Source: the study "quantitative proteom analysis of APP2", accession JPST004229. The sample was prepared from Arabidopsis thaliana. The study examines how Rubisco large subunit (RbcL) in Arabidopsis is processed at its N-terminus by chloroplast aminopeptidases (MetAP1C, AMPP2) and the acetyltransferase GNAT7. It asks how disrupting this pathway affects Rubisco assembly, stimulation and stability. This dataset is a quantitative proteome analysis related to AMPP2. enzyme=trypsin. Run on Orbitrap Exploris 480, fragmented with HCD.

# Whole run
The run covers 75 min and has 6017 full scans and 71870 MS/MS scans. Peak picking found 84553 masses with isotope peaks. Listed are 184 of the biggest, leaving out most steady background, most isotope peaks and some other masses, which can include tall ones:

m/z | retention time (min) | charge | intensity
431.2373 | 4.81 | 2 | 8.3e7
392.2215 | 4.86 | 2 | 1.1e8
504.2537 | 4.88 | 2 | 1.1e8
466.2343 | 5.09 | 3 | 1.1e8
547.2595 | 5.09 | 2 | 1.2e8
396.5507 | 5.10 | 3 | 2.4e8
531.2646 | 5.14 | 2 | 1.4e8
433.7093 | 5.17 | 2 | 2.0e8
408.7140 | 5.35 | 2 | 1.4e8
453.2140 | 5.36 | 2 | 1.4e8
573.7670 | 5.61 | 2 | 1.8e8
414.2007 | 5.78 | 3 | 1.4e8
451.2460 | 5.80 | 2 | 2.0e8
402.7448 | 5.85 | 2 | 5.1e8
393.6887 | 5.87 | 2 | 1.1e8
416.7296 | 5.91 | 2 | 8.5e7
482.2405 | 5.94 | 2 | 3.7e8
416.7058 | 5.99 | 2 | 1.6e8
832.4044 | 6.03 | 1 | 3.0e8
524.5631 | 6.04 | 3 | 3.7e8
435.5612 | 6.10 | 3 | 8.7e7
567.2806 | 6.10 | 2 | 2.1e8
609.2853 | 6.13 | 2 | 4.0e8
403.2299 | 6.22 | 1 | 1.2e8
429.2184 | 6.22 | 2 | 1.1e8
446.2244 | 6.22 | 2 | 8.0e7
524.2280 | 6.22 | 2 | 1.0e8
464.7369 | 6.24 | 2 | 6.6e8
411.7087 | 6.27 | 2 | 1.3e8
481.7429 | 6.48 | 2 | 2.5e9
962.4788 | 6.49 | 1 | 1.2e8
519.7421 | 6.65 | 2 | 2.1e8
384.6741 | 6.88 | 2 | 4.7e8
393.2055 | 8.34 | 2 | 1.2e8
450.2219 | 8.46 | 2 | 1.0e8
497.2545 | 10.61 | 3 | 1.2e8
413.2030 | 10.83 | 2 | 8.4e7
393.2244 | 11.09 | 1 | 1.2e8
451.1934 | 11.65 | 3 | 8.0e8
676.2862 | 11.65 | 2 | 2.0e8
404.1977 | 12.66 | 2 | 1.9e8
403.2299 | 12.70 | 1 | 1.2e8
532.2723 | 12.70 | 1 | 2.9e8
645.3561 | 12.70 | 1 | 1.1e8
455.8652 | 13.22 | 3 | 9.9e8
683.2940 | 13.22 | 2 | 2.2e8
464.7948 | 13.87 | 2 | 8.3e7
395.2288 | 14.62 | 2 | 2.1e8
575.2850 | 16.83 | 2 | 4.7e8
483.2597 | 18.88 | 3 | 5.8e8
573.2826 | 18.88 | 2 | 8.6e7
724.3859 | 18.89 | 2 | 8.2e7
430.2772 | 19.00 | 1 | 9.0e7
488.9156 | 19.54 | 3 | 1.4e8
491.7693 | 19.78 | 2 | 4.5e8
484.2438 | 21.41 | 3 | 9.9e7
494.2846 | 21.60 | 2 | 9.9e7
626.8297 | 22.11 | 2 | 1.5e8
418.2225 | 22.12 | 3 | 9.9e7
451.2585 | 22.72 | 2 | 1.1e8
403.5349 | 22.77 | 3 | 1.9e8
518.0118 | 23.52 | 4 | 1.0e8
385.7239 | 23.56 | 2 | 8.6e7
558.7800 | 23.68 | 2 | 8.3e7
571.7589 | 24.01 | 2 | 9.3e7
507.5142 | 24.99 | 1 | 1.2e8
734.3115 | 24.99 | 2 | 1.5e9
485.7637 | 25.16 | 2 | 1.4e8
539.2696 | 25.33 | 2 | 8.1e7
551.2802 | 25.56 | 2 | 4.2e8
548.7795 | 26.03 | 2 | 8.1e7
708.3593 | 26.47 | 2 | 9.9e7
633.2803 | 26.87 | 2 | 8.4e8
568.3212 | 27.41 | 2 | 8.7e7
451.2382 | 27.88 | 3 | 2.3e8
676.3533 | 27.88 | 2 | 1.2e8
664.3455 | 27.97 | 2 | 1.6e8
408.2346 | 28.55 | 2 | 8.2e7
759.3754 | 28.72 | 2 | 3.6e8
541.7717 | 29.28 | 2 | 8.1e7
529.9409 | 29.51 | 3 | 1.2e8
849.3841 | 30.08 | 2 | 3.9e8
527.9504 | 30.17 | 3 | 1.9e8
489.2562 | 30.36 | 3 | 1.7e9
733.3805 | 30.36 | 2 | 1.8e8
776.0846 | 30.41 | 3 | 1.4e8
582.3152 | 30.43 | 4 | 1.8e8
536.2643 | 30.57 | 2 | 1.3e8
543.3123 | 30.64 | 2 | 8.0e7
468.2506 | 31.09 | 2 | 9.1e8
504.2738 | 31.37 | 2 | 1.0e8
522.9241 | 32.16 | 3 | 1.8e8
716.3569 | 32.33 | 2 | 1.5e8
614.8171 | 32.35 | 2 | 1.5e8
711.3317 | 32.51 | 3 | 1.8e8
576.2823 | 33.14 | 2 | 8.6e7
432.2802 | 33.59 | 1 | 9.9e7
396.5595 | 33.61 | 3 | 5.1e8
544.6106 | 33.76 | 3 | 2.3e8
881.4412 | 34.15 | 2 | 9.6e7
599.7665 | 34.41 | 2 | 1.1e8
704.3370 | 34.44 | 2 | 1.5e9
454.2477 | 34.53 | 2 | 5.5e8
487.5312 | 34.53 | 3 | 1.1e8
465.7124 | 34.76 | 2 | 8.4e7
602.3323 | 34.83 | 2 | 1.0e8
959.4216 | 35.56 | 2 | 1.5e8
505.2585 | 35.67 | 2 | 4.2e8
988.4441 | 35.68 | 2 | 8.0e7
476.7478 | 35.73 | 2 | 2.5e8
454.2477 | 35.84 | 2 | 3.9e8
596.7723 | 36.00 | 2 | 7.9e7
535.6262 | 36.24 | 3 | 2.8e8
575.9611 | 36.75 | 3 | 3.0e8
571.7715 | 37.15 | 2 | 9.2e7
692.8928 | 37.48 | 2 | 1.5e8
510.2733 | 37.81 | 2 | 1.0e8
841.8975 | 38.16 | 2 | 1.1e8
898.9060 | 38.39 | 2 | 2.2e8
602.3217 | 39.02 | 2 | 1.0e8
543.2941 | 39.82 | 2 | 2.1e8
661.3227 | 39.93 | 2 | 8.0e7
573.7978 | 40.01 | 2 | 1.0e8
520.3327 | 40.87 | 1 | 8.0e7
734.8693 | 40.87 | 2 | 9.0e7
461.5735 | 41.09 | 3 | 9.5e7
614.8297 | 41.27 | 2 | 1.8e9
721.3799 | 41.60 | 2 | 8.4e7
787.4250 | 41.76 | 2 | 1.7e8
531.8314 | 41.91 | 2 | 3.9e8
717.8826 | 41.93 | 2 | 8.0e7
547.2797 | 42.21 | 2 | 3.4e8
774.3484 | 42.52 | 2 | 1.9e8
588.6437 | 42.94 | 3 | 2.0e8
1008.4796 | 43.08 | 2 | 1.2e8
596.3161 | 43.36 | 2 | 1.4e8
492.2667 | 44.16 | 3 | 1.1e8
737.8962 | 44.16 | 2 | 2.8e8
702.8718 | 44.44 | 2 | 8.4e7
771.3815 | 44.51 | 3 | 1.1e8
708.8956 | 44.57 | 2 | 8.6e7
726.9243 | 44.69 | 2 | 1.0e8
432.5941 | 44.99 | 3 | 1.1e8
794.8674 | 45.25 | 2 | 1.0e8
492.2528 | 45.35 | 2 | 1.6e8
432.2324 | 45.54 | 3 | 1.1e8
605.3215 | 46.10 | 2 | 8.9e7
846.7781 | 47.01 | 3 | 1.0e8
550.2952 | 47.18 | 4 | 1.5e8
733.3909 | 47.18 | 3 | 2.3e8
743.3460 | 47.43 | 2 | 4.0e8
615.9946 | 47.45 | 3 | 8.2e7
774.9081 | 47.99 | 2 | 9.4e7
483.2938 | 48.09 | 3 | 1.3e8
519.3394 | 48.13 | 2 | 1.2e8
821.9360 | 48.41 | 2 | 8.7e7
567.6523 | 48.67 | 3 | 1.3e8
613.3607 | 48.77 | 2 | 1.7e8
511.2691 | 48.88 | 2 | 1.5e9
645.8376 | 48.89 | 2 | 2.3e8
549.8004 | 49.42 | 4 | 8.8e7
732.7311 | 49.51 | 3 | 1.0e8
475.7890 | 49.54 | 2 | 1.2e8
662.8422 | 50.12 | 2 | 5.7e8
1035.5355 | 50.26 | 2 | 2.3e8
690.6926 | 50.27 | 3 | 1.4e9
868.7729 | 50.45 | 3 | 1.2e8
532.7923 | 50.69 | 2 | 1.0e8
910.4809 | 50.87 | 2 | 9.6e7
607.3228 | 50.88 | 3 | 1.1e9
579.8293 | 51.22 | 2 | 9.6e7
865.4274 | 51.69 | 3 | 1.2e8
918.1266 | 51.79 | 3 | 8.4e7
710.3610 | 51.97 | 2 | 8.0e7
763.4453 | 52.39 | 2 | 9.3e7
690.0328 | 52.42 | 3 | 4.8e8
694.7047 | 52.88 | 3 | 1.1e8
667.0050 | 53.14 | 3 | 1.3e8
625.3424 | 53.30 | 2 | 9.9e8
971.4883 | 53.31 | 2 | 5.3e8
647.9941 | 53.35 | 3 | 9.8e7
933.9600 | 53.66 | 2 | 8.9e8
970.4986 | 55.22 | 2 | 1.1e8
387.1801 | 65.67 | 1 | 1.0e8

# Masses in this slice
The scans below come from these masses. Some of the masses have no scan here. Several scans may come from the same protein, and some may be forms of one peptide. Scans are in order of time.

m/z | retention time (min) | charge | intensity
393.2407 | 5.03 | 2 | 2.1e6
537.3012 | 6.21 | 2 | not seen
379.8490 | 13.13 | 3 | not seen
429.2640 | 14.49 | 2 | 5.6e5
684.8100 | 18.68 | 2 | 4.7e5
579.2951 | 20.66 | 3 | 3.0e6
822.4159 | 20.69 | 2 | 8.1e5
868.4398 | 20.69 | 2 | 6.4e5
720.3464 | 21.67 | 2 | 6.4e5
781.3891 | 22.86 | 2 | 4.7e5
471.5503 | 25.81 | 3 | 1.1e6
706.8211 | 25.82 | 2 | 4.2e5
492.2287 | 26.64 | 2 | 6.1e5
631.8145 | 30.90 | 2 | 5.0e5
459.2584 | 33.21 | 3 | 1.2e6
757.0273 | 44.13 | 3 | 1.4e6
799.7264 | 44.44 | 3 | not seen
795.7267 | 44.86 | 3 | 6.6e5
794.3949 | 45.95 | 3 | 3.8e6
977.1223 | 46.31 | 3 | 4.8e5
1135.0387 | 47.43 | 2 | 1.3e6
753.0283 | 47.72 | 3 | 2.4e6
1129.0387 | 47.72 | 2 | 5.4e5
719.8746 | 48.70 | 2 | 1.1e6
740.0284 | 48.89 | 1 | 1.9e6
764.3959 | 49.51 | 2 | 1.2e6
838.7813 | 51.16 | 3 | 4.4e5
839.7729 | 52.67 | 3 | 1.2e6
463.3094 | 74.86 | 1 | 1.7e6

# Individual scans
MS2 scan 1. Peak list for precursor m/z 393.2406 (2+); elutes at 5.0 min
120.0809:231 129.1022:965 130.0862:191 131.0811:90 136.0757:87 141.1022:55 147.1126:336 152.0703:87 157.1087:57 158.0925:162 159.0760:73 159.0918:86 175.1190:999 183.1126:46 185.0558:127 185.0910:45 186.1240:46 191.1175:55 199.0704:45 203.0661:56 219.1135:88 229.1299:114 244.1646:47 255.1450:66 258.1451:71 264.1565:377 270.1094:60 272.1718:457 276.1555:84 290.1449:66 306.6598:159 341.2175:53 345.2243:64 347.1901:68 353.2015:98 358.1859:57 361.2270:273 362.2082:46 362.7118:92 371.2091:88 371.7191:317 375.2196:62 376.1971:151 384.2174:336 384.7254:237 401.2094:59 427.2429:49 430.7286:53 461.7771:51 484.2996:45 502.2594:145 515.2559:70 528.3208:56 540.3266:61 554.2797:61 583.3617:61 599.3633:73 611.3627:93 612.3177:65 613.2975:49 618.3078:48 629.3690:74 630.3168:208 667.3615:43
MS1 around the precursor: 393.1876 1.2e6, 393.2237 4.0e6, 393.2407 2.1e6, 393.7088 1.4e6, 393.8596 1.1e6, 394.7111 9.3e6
Best candidate: RGAAALAR, 95%
Fragment annotation: y1 +R at 175.1190, y7 at 629.3690, b5 at 427.2429, b6 +L at 540.3266, b7 +A at 611.3627, y1-H2O at 157.1087, y1-NH3 at 158.0925, y2-NH3 at 229.1299, prec-NH3(2+) at 384.7254

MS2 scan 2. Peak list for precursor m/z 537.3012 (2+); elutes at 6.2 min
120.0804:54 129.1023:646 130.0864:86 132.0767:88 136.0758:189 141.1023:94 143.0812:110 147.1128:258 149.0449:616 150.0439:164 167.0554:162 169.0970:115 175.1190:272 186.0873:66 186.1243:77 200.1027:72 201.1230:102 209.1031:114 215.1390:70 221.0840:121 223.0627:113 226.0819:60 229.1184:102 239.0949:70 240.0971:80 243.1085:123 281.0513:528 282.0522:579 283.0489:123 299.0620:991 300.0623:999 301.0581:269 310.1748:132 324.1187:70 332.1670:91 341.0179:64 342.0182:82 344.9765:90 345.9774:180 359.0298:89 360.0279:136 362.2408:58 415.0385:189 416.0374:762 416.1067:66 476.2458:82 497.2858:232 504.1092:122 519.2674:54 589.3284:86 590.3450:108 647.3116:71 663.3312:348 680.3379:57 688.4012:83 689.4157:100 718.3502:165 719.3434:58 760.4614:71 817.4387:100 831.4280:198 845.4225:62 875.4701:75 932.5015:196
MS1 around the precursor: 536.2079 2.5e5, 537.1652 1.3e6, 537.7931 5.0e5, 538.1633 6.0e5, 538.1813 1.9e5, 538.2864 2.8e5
Best candidate: AGKEVLGNASK, 90%
Fragment annotation: y1 +K at 147.1128, y5 at 476.2458, y6 +L at 589.3284, y7 +V at 688.4012, y8 +E at 817.4387, y1-H2O at 129.1023, y1-NH3 at 130.0864

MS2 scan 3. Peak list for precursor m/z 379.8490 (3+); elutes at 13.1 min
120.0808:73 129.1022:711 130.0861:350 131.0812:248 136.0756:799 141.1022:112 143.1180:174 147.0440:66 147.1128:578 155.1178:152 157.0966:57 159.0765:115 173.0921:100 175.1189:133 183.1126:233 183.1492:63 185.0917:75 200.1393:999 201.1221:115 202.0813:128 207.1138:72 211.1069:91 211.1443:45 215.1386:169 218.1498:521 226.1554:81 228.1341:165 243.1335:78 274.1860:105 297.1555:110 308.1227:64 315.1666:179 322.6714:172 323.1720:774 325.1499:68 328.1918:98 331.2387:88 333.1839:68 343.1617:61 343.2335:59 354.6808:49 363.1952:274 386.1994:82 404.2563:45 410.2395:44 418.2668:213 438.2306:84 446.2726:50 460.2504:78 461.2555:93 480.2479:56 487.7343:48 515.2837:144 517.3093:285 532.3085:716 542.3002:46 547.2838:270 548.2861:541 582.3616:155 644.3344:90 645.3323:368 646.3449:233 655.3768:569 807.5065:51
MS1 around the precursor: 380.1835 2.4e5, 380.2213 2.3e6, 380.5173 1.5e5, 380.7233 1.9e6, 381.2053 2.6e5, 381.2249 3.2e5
Best candidate: YANSHEW(kyn)VK, 40%
Fragment annotation: y1 +K at 147.1128, y8(2+) at 487.7343, y1-H2O at 129.1022, y1-NH3 at 130.0861, y4-H2O at 547.2838, y6-H2O(2+) at 386.1994, a2 at 207.1138, immonium Y at 136.0756

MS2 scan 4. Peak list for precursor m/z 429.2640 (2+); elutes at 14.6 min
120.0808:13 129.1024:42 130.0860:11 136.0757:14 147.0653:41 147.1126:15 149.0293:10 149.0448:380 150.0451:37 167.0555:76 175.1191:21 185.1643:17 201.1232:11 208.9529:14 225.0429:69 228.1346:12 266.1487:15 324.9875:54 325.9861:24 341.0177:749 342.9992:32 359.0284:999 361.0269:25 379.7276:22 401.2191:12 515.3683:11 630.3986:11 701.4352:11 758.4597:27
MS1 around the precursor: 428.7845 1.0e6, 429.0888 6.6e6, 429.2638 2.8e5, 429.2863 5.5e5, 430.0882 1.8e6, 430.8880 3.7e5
Best candidate: VGADIVKR, 90%
Fragment annotation: y1 +R at 175.1191, y4 +IVK at 515.3683, y5 +D at 630.3986, y6 +A at 701.4352, y7 +G at 758.4597, y7(2+) at 379.7276, b3 +VGA at 228.1346, a2 at 129.1024

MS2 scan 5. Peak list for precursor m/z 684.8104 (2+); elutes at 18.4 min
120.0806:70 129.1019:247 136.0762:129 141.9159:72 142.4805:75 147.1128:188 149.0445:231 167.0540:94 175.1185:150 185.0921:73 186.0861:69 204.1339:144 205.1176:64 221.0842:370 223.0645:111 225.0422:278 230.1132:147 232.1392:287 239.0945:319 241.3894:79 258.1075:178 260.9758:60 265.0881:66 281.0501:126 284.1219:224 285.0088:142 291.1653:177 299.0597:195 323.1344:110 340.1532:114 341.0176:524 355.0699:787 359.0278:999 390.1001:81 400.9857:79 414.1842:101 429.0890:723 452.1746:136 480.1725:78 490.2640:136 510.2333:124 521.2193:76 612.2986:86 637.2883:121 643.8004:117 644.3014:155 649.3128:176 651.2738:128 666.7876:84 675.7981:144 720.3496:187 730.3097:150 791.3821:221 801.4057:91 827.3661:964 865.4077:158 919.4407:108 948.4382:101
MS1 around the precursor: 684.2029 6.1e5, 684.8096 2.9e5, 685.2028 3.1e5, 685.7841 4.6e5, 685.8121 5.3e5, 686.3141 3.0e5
Best candidate: QEVM(ox)DLM(ox)AQSGK, 90%
Fragment annotation: y1 +K at 147.1128, y2 +G at 204.1339, y3 +S at 291.1653, y5 +AQ at 490.2640, y6 +M(ox) at 637.2883, y8 +DL at 865.4077, b2 +QE at 258.1075, y1-H2O at 129.1019, y8-CH4SO at 801.4057, y9-CH4SO at 948.4382, b3-NH3 at 340.1532, a2 at 230.1132, prec-H2O(2+) at 675.7981

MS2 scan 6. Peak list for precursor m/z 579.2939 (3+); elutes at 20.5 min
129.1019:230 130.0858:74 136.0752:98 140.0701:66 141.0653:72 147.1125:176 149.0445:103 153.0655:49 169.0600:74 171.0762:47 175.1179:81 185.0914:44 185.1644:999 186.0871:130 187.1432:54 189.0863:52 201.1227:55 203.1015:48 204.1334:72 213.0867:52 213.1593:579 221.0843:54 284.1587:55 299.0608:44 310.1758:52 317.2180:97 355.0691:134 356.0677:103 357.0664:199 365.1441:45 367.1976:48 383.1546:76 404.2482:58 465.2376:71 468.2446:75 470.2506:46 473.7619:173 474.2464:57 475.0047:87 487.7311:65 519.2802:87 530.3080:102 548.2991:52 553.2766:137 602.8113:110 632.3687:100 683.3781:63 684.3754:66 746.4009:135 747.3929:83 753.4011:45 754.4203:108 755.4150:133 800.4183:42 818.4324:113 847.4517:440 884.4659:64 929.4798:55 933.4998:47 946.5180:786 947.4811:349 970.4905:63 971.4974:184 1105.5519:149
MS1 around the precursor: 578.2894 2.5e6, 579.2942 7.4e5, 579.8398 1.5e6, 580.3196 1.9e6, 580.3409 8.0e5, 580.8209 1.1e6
Best candidate: ETSTIVGDGSTQDAVKK, 90%
Fragment annotation: y1 +K at 147.1125, y9 at 933.4998, y11 +GD at 1105.5519, y11(2+) at 553.2766, y12(2+) +V at 602.8113, y15(2+) +STI at 753.4011, y1-H2O at 129.1019, y1-NH3 at 130.0858, b2-H2O at 213.0867, a2 at 203.1015

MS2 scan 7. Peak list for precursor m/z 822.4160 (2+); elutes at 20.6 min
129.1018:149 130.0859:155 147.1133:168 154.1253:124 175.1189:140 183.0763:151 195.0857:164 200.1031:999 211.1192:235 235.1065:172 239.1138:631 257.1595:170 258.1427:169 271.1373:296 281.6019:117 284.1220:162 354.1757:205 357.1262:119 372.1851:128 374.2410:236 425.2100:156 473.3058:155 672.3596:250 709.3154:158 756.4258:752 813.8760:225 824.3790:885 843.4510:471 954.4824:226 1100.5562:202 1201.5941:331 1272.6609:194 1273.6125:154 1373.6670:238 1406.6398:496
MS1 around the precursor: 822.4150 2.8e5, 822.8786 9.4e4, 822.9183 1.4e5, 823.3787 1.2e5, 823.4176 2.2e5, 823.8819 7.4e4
Best candidate: AQATATEQSPGEVVQK, 99%
Fragment annotation: y1 +K at 147.1133, y3 +VQ at 374.2410, y4 +V at 473.3058, y7 +PGE at 756.4258, y8 +S at 843.4510, y10 +EQ at 1100.5562, y11 +T at 1201.5941, y12 +A at 1272.6609, y13 +T at 1373.6670, b2 +AQ at 200.1031, b3 +A at 271.1373, b4 +T at 372.1851, y1-H2O at 129.1018, y1-NH3 at 130.0859, y2-H2O at 257.1595, y2-NH3 at 258.1427, y9-NH3 at 954.4824, b2-NH3 at 183.0763, b4-H2O at 354.1757, b5-H2O at 425.2100, int(PGE) at 284.1220

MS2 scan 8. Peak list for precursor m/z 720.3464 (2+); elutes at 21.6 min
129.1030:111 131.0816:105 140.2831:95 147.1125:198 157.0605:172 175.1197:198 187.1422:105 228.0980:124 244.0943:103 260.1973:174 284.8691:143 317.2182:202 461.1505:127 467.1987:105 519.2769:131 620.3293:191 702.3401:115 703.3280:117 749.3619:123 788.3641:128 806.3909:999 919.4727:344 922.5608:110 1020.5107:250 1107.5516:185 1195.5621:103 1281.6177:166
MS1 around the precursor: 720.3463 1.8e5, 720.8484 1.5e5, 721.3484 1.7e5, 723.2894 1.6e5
Best candidate: ASSSSTIGETSDGLK, 99%
Fragment annotation: y1 +K at 147.1125, y2 +L at 260.1973, y3 +G at 317.2182, y5 +SD at 519.2769, y6 +T at 620.3293, y7 +E at 749.3619, y8 +G at 806.3909, y9 +I at 919.4727, y10 +T at 1020.5107, y11 +S at 1107.5516, y13 +SS at 1281.6177, y1-H2O at 129.1030, b3-H2O at 228.0980, a2 at 131.0816

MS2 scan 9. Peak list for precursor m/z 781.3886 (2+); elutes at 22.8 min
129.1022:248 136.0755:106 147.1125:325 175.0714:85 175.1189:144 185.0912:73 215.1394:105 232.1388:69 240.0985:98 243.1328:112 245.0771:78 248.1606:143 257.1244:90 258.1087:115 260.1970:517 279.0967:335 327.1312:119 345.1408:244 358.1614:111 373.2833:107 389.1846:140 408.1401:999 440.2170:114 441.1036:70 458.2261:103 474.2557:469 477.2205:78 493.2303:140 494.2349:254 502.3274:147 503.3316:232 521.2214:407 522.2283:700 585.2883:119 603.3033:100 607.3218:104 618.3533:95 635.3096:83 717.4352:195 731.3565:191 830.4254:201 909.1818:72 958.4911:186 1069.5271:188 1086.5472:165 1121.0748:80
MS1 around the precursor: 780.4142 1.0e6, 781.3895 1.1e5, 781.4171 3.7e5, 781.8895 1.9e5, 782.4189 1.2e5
Best candidate: SSTSIQQVQEPETK, 99%
Fragment annotation: y1 +K at 147.1125, y2 +T at 248.1606, y4 +PE at 474.2557, y5 +E at 603.3033, y6 +Q at 731.3565, y7 +V at 830.4254, y8 +Q at 958.4911, y9 +Q at 1086.5472, b2 +SS at 175.0714, y1-H2O at 129.1022, y5-H2O at 585.2883, b3-H2O at 258.1087, b4-H2O at 345.1408, b5-H2O at 458.2261

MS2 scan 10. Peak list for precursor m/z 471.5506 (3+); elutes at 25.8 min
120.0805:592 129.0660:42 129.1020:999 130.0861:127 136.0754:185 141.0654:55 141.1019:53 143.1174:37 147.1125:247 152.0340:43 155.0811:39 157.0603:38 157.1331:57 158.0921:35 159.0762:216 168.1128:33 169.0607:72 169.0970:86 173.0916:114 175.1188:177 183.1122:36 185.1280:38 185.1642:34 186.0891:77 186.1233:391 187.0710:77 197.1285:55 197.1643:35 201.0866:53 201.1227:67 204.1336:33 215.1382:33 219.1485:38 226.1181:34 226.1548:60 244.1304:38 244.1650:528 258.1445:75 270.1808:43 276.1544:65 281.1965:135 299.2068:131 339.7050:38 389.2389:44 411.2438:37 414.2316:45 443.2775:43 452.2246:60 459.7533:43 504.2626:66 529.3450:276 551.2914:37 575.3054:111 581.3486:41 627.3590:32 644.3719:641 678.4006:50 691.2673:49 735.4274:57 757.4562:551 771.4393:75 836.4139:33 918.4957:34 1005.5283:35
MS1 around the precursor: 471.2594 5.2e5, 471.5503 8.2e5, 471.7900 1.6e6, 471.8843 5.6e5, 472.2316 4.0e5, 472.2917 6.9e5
Best candidate: DADKM(ox)NFADIEK, 99%
Fragment annotation: y1 +K at 147.1125, y2 +E at 276.1544, y3 +I at 389.2389, y4 +D at 504.2626, y5 +A at 575.3054, y7 +NF at 836.4139, b2 +DA at 187.0710, b6 at 691.2673, y1-H2O at 129.1020, y1-NH3 at 130.0861, y2-H2O at 258.1445, b2-H2O at 169.0607, a2 at 159.0762, immonium F at 120.0805
Likely interfering peptide: AEYDEAGPGIVHR (3+, m/z 471.90): y1 at 175.1188, b2 at 201.0866, y3 at 411.2438, y5 at 581.3486, y6 at 678.4006, y7 at 735.4274

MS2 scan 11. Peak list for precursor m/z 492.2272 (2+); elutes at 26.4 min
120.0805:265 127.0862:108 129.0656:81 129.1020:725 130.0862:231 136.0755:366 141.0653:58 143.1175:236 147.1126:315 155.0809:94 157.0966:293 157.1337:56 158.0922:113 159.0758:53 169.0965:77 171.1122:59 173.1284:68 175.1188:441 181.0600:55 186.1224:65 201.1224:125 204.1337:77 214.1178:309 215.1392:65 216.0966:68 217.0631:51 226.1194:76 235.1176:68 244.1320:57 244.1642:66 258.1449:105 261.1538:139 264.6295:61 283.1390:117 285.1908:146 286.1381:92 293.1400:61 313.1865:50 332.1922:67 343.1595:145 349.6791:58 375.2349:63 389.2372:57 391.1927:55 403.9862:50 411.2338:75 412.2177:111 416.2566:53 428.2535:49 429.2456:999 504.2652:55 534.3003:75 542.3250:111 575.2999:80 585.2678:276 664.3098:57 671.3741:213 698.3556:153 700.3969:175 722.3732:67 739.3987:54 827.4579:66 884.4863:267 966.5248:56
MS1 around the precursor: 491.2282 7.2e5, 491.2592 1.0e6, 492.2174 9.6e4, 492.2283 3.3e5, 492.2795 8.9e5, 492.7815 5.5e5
Relative to scan 10, the neutral mass is about 429.19 Da lighter. Shared peaks include scan 10's y1, y3, y4 and y5.
Best candidate: M(ox)NFADIEK, 90%
Fragment annotation: y1 +K at 147.1126, y3 +IE at 389.2372, y4 +D at 504.2652, y5 +A at 575.2999, y6 +F at 722.3732, y1-H2O at 129.1020, y1-NH3 at 130.0862, y2-H2O at 258.1449, immonium F at 120.0805
Likely interfering peptide: VGGVEIPANK (2+, m/z 492.28): b2 at 157.0966, b3 at 214.1178, y2 at 261.1538, b4 at 313.1865, y3 at 332.1922, y4 at 429.2456, y5 at 542.3250, y6 at 671.3741, y8 at 827.4579, y9 at 884.4863

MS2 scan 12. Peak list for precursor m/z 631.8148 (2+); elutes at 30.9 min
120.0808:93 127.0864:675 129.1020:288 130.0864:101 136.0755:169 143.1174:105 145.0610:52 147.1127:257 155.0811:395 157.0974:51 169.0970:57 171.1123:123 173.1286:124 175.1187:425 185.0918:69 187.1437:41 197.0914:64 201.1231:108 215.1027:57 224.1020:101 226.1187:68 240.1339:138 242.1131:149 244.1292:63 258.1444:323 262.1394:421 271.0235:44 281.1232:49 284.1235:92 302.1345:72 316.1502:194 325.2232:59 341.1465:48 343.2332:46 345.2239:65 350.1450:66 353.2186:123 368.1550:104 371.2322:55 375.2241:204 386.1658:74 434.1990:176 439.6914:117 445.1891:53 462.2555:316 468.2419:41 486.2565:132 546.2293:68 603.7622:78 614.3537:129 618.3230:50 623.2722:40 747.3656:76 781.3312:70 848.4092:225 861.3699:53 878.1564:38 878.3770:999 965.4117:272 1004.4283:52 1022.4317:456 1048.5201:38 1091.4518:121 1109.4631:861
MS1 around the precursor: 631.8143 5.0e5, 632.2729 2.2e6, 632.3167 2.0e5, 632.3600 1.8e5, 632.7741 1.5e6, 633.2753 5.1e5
Best candidate: VDSITEASDGLR, 90%
Fragment annotation: y1 +R at 175.1187, y3 +GL at 345.2239, y6 +ASD at 618.3230, y7 +E at 747.3656, y8 +T at 848.4092, y10 +SI at 1048.5201, b2 +VD at 215.1027, b3 +S at 302.1345, b2-H2O at 197.0914, b3-H2O at 284.1235

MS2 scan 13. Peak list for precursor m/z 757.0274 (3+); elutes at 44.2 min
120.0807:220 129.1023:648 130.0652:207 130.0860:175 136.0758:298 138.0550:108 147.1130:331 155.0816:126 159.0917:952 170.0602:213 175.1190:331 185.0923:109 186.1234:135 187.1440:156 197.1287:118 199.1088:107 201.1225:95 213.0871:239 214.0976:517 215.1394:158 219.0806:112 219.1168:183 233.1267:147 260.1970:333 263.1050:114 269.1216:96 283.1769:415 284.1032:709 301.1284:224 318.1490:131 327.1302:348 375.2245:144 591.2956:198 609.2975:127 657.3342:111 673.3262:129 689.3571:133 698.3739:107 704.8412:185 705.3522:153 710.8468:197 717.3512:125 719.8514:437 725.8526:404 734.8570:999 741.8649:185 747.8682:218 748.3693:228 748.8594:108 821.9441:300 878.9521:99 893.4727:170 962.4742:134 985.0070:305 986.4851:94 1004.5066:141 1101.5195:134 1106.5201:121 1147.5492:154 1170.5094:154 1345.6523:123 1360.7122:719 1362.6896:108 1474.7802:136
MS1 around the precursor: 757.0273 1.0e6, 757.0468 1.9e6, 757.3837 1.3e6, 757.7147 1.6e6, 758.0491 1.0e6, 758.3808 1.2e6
Best candidate: LTESPGLINSSPYEDGW(diox)MIK, 25% / LTESPGLINSSPYEDGWM(diox)IK, 15%
Positional isomers that this scan does not fully resolve.
Fragment annotation, taking the likeliest candidate: y1 +K at 147.1130, y2 +I at 260.1970, y9 at 1170.5094, b2 +LT at 215.1394, b7 at 698.3739, y1-H2O at 129.1023, y1-NH3 at 130.0860, y4-H2O at 591.2956, b2-H2O at 197.1287, a2 at 187.1440, immonium Y at 136.0758, immonium W at 159.0917

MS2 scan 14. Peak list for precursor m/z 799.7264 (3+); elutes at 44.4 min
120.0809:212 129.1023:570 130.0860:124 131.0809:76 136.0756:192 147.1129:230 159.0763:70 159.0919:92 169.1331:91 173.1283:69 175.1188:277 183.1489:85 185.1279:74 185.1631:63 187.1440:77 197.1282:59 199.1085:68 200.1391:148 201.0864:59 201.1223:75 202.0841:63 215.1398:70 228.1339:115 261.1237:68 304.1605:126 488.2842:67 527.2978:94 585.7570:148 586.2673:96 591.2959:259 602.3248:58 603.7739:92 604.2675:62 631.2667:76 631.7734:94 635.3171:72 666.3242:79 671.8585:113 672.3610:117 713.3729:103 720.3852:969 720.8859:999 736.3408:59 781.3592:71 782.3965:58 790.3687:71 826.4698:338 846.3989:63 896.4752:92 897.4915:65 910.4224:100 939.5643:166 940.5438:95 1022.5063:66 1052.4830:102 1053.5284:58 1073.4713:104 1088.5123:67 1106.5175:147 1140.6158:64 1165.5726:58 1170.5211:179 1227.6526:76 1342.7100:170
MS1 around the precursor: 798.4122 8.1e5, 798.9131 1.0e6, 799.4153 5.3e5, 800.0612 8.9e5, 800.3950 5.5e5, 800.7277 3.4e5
Best candidate: KLTESPGLINSSPYEDGW(ox)M(ox)IK, 70%
Fragment annotation: y1 +K at 147.1129, y5 at 666.3242, y6 +D at 781.3592, y8 +YE at 1073.4713, y9 +P at 1170.5211, y9(2+) at 585.7570, b7 at 713.3729, b8 +L at 826.4698, b9 +I at 939.5643, b10(2+) +N at 527.2978, b11 +S at 1140.6158, b12 +S at 1227.6526, y1-H2O at 129.1023, y1-NH3 at 130.0860, y4-H2O at 591.2959, y5-CH4SO at 602.3248, y7-CH4SO at 846.3989, y9-CH4SO at 1106.5175, immonium Y at 136.0756, immonium W at 159.0919

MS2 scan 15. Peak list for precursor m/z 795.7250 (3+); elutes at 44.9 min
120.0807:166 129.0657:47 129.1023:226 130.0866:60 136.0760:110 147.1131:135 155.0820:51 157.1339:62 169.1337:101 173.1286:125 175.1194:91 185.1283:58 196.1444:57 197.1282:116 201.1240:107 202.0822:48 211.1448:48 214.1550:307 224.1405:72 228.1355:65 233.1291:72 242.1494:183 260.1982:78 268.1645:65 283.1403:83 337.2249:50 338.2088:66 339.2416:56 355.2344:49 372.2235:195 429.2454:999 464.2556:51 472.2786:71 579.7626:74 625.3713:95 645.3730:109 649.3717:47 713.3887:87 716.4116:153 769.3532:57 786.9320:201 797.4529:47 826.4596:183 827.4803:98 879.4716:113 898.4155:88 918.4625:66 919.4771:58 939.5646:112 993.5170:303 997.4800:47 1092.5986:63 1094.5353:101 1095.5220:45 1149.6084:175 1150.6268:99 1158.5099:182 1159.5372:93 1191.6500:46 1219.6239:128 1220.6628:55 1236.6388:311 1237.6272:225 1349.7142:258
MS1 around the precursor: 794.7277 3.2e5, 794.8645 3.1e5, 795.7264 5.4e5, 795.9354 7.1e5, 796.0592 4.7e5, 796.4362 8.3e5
Best candidate: KLTESPGLINSSPYEDGW(kyn)M(ox)IK, 40%
Fragment annotation: y1 +K at 147.1131, y2 +I at 260.1982, y6 at 769.3532, y9 +PYE at 1158.5099, y9(2+) at 579.7626, b4 at 472.2786, b7 +SPG at 713.3887, b8 +L at 826.4596, b9 +I at 939.5646, y1-H2O at 129.1023, y1-NH3 at 130.0866, immonium Y at 136.0760

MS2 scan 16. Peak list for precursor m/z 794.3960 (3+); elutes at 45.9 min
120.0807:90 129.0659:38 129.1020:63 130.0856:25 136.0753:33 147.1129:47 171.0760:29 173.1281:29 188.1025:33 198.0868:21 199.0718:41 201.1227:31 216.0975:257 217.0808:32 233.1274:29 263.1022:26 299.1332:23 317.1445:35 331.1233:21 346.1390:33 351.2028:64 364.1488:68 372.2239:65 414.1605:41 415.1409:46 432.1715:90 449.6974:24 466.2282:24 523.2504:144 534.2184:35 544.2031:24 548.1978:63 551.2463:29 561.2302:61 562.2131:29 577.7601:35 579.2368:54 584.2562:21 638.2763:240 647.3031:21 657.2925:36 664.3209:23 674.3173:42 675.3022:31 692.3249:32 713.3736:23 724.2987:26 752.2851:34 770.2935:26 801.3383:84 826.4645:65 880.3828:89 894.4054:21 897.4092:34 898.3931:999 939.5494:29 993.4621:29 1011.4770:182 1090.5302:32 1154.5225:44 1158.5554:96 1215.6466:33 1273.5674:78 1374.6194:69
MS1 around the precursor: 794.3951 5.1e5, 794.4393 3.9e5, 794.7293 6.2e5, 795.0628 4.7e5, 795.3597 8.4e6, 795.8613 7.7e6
Best candidate: KLTESPGLINSSPYEDGWM(ox)IK, 90%
Fragment annotation: y1 +K at 147.1129, y7 at 894.4054, y9 +PY at 1154.5225, y9(2+) at 577.7601, b7 at 713.3736, b8 +L at 826.4645, b9 +I at 939.5494, y1-H2O at 129.1020, y1-NH3 at 130.0856, y8-CH4SO at 993.4621, y18-NH3(2+) at 1011.4770, immonium Y at 136.0753
Likely interfering peptide: TNTDFLPYNGDGFK (2+, m/z 794.87): b2 at 216.0975, b3 at 317.1445, y3 at 351.2028, b4 at 432.1715, y4 at 466.2282, y5 at 523.2504, b5 at 579.2368, b6 at 692.3249, y8 at 897.4092

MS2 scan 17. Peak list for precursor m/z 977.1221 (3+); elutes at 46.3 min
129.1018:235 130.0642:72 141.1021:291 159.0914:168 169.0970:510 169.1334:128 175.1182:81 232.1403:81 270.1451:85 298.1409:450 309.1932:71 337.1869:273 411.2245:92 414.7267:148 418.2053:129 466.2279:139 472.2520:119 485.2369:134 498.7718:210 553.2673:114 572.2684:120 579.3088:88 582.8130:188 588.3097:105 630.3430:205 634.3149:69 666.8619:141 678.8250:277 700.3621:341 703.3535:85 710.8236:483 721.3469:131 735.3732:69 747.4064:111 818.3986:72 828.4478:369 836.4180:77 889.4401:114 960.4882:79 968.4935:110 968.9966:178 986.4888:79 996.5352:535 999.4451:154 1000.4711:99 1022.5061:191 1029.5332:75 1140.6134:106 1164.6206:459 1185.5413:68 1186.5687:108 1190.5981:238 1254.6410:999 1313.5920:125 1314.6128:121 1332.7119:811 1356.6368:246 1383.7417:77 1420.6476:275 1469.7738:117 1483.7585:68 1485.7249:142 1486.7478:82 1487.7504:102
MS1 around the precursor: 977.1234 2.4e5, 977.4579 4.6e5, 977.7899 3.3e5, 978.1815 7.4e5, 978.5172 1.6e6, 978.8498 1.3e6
Best candidate: TNM(ox)LVHDTAWQPVPPEEFESSPVM(ox)R, 60%
Fragment annotation: y1 +R at 175.1182, y12 at 1420.6476, y12(2+) at 710.8236, b9 at 999.4451, b10 +W at 1185.5413, b11 +Q at 1313.5920, y12-CH4SO at 1356.6368, y12-CH4SO(2+) at 678.8250, immonium W at 159.0914

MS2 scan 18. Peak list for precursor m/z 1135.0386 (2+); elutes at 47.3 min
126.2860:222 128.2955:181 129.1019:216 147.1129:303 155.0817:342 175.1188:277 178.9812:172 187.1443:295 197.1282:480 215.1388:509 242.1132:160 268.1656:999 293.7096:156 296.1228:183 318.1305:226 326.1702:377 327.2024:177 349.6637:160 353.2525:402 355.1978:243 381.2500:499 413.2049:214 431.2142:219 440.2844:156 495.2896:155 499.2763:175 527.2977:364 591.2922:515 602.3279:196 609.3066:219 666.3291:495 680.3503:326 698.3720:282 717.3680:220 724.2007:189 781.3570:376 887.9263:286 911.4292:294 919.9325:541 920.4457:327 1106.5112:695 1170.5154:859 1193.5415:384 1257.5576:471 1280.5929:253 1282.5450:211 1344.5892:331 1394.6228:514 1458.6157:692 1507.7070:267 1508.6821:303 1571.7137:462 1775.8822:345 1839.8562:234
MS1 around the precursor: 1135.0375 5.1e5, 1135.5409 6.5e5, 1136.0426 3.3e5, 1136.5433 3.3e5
Best candidate: LTESPGLINSSPYEDGW(ox)M(ox)IK, 75%
Fragment annotation: y1 +K at 147.1129, y4 +W(ox)M(ox)I at 609.3066, y5 +G at 666.3291, y6 +D at 781.3570, y9 +PYE at 1170.5154, y10 +S at 1257.5576, y11 +S at 1344.5892, y12 +N at 1458.6157, y13 +I at 1571.7137, y16(2+) +PGL at 919.9325, b2 +LT at 215.1388, b4 +ES at 431.2142, b7 +PGL at 698.3720, y1-H2O at 129.1019, y4-H2O at 591.2922, y5-CH4SO at 602.3279, y9-CH4SO at 1106.5112, y10-CH4SO at 1193.5415, y12-CH4SO at 1394.6228, y13-CH4SO at 1507.7070, y16-NH3(2+) at 911.4292, b2-H2O at 197.1282, b3-H2O at 326.1702, b4-H2O at 413.2049, a2 at 187.1443, int(PG) at 155.0817, int(SPG) at 242.1132, int(PGL) at 268.1656, int(TES) at 318.1305, int(SPGL) at 355.1978, int(PGLI) at 381.2500, int(PGLIN) at 495.2896

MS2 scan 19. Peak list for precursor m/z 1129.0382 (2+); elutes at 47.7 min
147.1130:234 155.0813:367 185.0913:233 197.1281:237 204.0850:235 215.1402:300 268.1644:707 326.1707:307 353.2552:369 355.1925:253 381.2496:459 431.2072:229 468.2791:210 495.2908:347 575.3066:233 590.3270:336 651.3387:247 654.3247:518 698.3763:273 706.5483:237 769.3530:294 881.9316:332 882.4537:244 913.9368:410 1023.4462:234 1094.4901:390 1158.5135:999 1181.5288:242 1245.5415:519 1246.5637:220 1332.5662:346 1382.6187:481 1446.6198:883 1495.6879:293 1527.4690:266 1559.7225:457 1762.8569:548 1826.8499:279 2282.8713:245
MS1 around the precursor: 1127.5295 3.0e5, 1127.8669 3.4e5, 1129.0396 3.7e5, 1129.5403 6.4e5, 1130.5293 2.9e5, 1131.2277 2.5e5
Best candidate: LTESPGLINSSPYEDGW(kyn)M(ox)IK, 85%
Fragment annotation: y1 +K at 147.1130, y5 at 654.3247, y6 +D at 769.3530, y9 +PYE at 1158.5135, y10 +S at 1245.5415, y11 +S at 1332.5662, y12 +N at 1446.6198, y13 +I at 1559.7225, y16 +PGL at 1826.8499, y16(2+) at 913.9368, b2 +LT at 215.1402, b4 +ES at 431.2072, b7 +PGL at 698.3763, y5-CH4SO at 590.3270, y12-CH4SO at 1382.6187, y16-CH4SO at 1762.8569, y16-CH4SO(2+) at 881.9316, b2-H2O at 197.1281, b3-H2O at 326.1707, int(PG) at 155.0813, int(SP) at 185.0913, int(PGL) at 268.1644, int(PGLI) at 381.2496, int(PGLIN) at 495.2908

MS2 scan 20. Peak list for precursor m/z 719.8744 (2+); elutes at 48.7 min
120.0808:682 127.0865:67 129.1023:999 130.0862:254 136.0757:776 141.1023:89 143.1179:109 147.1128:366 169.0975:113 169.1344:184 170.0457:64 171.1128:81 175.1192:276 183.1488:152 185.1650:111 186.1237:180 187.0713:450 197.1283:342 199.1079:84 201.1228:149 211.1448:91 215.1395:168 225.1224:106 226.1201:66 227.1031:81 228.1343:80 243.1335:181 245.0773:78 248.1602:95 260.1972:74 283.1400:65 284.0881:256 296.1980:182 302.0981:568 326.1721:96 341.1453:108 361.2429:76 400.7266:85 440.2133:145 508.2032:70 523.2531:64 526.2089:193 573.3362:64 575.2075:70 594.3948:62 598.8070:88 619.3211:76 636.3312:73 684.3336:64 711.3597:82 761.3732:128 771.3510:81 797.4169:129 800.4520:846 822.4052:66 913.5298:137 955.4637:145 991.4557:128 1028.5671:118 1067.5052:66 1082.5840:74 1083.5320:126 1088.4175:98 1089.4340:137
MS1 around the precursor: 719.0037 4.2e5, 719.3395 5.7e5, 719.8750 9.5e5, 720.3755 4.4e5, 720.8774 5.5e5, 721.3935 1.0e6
Best candidate: (pyro)-QIGEDLPENVTLK, 99%
Fragment annotation: y1 +K at 147.1128, y2 +L at 260.1972, y3 +T at 361.2429, y7 at 800.4520, y7(2+) at 400.7266, y8 +L at 913.5298, y9 +D at 1028.5671, b2 +(pyro)-QI at 225.1224, b5 +GED at 526.2089, y1-H2O at 129.1023, y1-NH3 at 130.0862, y11-H2O(2+) at 598.8070, b5-H2O at 508.2032, a2 at 197.1283, prec-NH3(2+) at 711.3597, int(GED-H2O) at 284.0881, int(GED) at 302.0981, int(DLP) at 326.1721, int(PEN) at 341.1453, int(PENV) at 440.2133

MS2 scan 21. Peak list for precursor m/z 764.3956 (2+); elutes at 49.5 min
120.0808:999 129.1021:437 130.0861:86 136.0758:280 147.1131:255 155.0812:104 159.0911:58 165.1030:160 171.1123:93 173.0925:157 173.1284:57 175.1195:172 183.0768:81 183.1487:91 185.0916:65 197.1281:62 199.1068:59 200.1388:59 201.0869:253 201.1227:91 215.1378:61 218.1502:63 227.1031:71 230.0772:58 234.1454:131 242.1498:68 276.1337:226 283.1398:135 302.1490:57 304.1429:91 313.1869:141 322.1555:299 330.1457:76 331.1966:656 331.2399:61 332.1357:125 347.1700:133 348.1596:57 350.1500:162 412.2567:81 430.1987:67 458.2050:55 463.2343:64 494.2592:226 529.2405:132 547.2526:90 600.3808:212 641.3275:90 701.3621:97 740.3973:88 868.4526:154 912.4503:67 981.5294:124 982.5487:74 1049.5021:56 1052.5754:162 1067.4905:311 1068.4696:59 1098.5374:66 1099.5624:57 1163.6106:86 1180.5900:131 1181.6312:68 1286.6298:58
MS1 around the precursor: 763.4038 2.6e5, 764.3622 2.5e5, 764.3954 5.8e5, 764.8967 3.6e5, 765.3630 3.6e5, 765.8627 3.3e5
Best candidate: EAFQAIQVFYPSK, 99%
Fragment annotation: y1 +K at 147.1131, y2 +S at 234.1454, y3 +P at 331.1966, y4 +Y at 494.2592, y5 +F at 641.3275, y6 +V at 740.3973, y7 +Q at 868.4526, y8 +I at 981.5294, y9 +A at 1052.5754, b2 +EA at 201.0869, b3 +F at 348.1596, b5 +QA at 547.2526, y1-H2O at 129.1021, y1-NH3 at 130.0861, y3-H2O at 313.1869, y10-NH3 at 1163.6106, b2-H2O at 183.0768, b3-H2O at 330.1457, b4-H2O at 458.2050, b5-H2O at 529.2405, a2 at 173.0925, int(PS) at 185.0916, int(IQ) at 242.1498, int(FQ) at 276.1337, int(AFQ) at 347.1700, int(AIQV) at 412.2567, immonium F at 120.0808, immonium Y at 136.0758

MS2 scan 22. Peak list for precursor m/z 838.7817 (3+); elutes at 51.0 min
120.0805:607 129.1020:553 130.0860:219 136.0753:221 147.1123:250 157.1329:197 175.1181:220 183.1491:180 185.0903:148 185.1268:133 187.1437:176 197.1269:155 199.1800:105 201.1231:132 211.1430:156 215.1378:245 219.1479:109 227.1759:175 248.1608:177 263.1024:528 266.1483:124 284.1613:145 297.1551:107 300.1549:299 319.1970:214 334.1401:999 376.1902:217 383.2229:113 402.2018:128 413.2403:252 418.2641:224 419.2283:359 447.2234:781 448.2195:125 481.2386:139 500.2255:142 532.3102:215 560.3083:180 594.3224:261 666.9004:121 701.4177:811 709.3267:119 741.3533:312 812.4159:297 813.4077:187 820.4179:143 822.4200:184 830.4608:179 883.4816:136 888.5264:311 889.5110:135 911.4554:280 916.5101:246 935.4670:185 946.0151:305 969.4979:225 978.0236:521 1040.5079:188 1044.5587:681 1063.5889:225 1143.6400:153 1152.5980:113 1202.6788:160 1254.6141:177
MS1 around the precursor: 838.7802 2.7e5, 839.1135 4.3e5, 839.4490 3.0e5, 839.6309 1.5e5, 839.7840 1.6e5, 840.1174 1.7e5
Best candidate: FDAILPPGTGAIM(ox)AVGASQPSVVATK, 99%
Fragment annotation: y1 +K at 147.1123, y2 +T at 248.1608, y3 +A at 319.1970, y4 +V at 418.2641, y7 +PSV at 701.4177, y9 +SQ at 916.5101, y11 +GA at 1044.5587, y12 +V at 1143.6400, y21(2+) at 978.0236, b2 +FD at 263.1024, b3 +A at 334.1401, b4 +I at 447.2234, b5 +L at 560.3083, b10 at 969.4979, y1-H2O at 129.1020, y1-NH3 at 130.0860, y4-NH3(2+) at 201.1231, y21-CH4SO(2+) at 946.0151, a4 at 419.2283, a5 at 532.3102, int(AI-CO) at 157.1329, int(LP-CO) at 183.1491, int(PS) at 185.0903, int(AI) at 185.1268, int(IL-CO) at 199.1800, int(LP) at 211.1430, int(IL) at 227.1759, int(PSV-H2O) at 266.1483, int(PSV) at 284.1613, int(DAI) at 300.1549, int(DAIL) at 413.2403, int(PPGTGA) at 481.2386, immonium F at 120.0805

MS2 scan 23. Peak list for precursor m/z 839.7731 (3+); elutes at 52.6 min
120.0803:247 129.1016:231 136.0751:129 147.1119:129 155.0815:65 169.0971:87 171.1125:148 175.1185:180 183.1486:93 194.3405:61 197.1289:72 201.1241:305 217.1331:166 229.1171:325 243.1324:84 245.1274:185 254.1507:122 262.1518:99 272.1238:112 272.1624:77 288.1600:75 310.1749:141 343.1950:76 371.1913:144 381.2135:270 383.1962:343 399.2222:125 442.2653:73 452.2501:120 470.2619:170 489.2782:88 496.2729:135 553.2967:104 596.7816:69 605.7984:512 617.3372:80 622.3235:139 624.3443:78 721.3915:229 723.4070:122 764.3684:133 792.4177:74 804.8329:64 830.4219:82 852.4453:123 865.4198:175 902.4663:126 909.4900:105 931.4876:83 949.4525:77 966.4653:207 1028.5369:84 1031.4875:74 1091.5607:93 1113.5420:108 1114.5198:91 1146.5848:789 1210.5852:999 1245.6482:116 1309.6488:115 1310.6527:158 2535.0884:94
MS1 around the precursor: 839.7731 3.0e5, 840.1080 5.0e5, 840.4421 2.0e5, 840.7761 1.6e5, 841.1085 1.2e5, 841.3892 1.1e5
Best candidate: EVVAAPGVELGSVVPFTTM(ox)QGAVSR, 99%
Fragment annotation: y1 +R at 175.1185, y2 +S at 262.1518, y5 +GAV at 489.2782, y6 +Q at 617.3372, y7 +M(ox) at 764.3684, y8 +T at 865.4198, y9 +T at 966.4653, y10 +F at 1113.5420, y11 +P at 1210.5852, y11(2+) at 605.7984, y12 +V at 1309.6488, b2 +EV at 229.1171, b4 +VA at 399.2222, b5 +A at 470.2619, b7 +PG at 624.3443, b8 +V at 723.4070, b9 +E at 852.4453, y2-NH3 at 245.1274, y9-CH4SO at 902.4663, y9-NH3 at 949.4525, y11-CH4SO at 1146.5848, y11-H2O(2+) at 596.7816, b3-H2O at 310.1749, b4-H2O at 381.2135, b5-H2O at 452.2501, b12-H2O at 1091.5607, a2 at 201.1241, a5 at 442.2653, int(PG) at 155.0815, int(AP) at 169.0971, int(VA) at 171.1125, int(VP) at 197.1289, int(EL) at 243.1324, int(PGV) at 254.1507, int(GSVV) at 343.1950, int(PGVEL) at 496.2729, int(PGVELG) at 553.2967, immonium F at 120.0803, y12+i at 1310.6527

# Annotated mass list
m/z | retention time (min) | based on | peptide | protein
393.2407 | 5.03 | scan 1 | RGAAALAR | RPL13AB (or a close relative)
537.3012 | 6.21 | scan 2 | AGKEVLGNASK | CPN60B1 (or a close relative)
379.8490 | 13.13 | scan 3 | YANSHEW(kyn)VK (only a guess) | GDH3 (or a close relative), if the peptide is right
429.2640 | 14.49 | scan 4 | VGADIVKR | CPN60B1
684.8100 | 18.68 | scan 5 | QEVM(ox)DLM(ox)AQSGK | NAD(P)-binding Rossmann-fold superfamily protein (Q8VZB1)
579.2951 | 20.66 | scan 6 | ETSTIVGDGSTQDAVKK | CPN60B1
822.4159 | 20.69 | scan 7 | AQATATEQSPGEVVQK | At1g24360
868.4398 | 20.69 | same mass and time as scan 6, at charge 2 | ETSTIVGDGSTQDAVKK | CPN60B1
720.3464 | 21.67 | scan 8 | ASSSSTIGETSDGLK | NAD(P)-binding Rossmann-fold superfamily protein (Q8VZB1)
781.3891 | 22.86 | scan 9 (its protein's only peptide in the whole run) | SSTSIQQVQEPETK | hypothetical protein (A0A7G2FFF3) (rests on one peptide)
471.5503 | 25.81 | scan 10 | DADKM(ox)NFADIEK | At5g55070
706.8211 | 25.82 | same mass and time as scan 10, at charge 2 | DADKM(ox)NFADIEK | At5g55070
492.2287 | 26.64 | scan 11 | M(ox)NFADIEK | At5g55070
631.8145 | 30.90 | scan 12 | VDSITEASDGLR | LUT2
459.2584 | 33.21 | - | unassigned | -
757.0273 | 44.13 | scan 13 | LTESPGLINSSPYEDGW(diox)MIK (only a guess) | GDH3 (or a close relative), if the peptide is right
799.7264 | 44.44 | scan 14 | KLTESPGLINSSPYEDGW(ox)M(ox)IK (uncertain) | GDH3 (or a close relative), if the peptide is right
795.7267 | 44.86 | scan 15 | KLTESPGLINSSPYEDGW(kyn)M(ox)IK (only a guess) | GDH3 (or a close relative), if the peptide is right
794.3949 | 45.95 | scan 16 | KLTESPGLINSSPYEDGWM(ox)IK | GDH3 (or a close relative)
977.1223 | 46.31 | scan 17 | TNM(ox)LVHDTAWQPVPPEEFESSPVM(ox)R (uncertain) | FAD6, if the peptide is right
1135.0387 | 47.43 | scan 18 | LTESPGLINSSPYEDGW(ox)M(ox)IK (uncertain) | GDH3 (or a close relative), if the peptide is right
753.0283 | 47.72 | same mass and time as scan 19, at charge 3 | LTESPGLINSSPYEDGW(kyn)M(ox)IK | GDH3 (or a close relative)
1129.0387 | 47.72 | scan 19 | LTESPGLINSSPYEDGW(kyn)M(ox)IK | GDH3 (or a close relative)
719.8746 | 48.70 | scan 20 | (pyro)-QIGEDLPENVTLK | FAD6
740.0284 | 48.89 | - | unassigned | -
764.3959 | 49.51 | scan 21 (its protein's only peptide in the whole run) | EAFQAIQVFYPSK | Prolyl endopeptidase (F4I2A0) (rests on one peptide)
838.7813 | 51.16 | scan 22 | FDAILPPGTGAIM(ox)AVGASQPSVVATK | EMB3003
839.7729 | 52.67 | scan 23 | EVVAAPGVELGSVVPFTTM(ox)QGAVSR | EMB3003
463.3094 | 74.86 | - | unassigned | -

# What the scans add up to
- Scans 2, 4 and 6: 3 peptides of Chaperonin 60 subunit beta 1, chloroplastic (CPN60B1, P21240). These scans cover residues 366-376, 382-398 and 494-501 of its 600 residues. 1 of the peptides could also come from a close relative.
- Scans 5 and 8: 2 peptides of NAD(P)-binding Rossmann-fold superfamily protein (EMB2799, Q8VZB1). These scans cover residues 65-79 and 295-306 of its 351 residues.
- Scans 10 and 11: 2 peptides of Dihydrolipoyllysine-residue succinyltransferase component of 2-oxoglutarate dehydrogenase complex 1, mitochondrial (At5g55070, Q9FLQ4). These scans cover residues 345-356 of its 464 residues.
- Scans 16 and 19: 2 peptides of Glycine cleavage system H protein 3, mitochondrial (GDH3, Q9LQL0). These scans cover residues 117-137 of its 166 residues. Each could also come from a close relative. Scans 3, 13, 14, 15 and 18 may belong here too.
- Scans 22 and 23: 2 peptides of Dihydrolipoyllysine-residue acetyltransferase component 5 of pyruvate dehydrogenase complex, chloroplastic (EMB3003, Q9C8P0). These scans cover residues 234-258 and 395-420 of its 465 residues.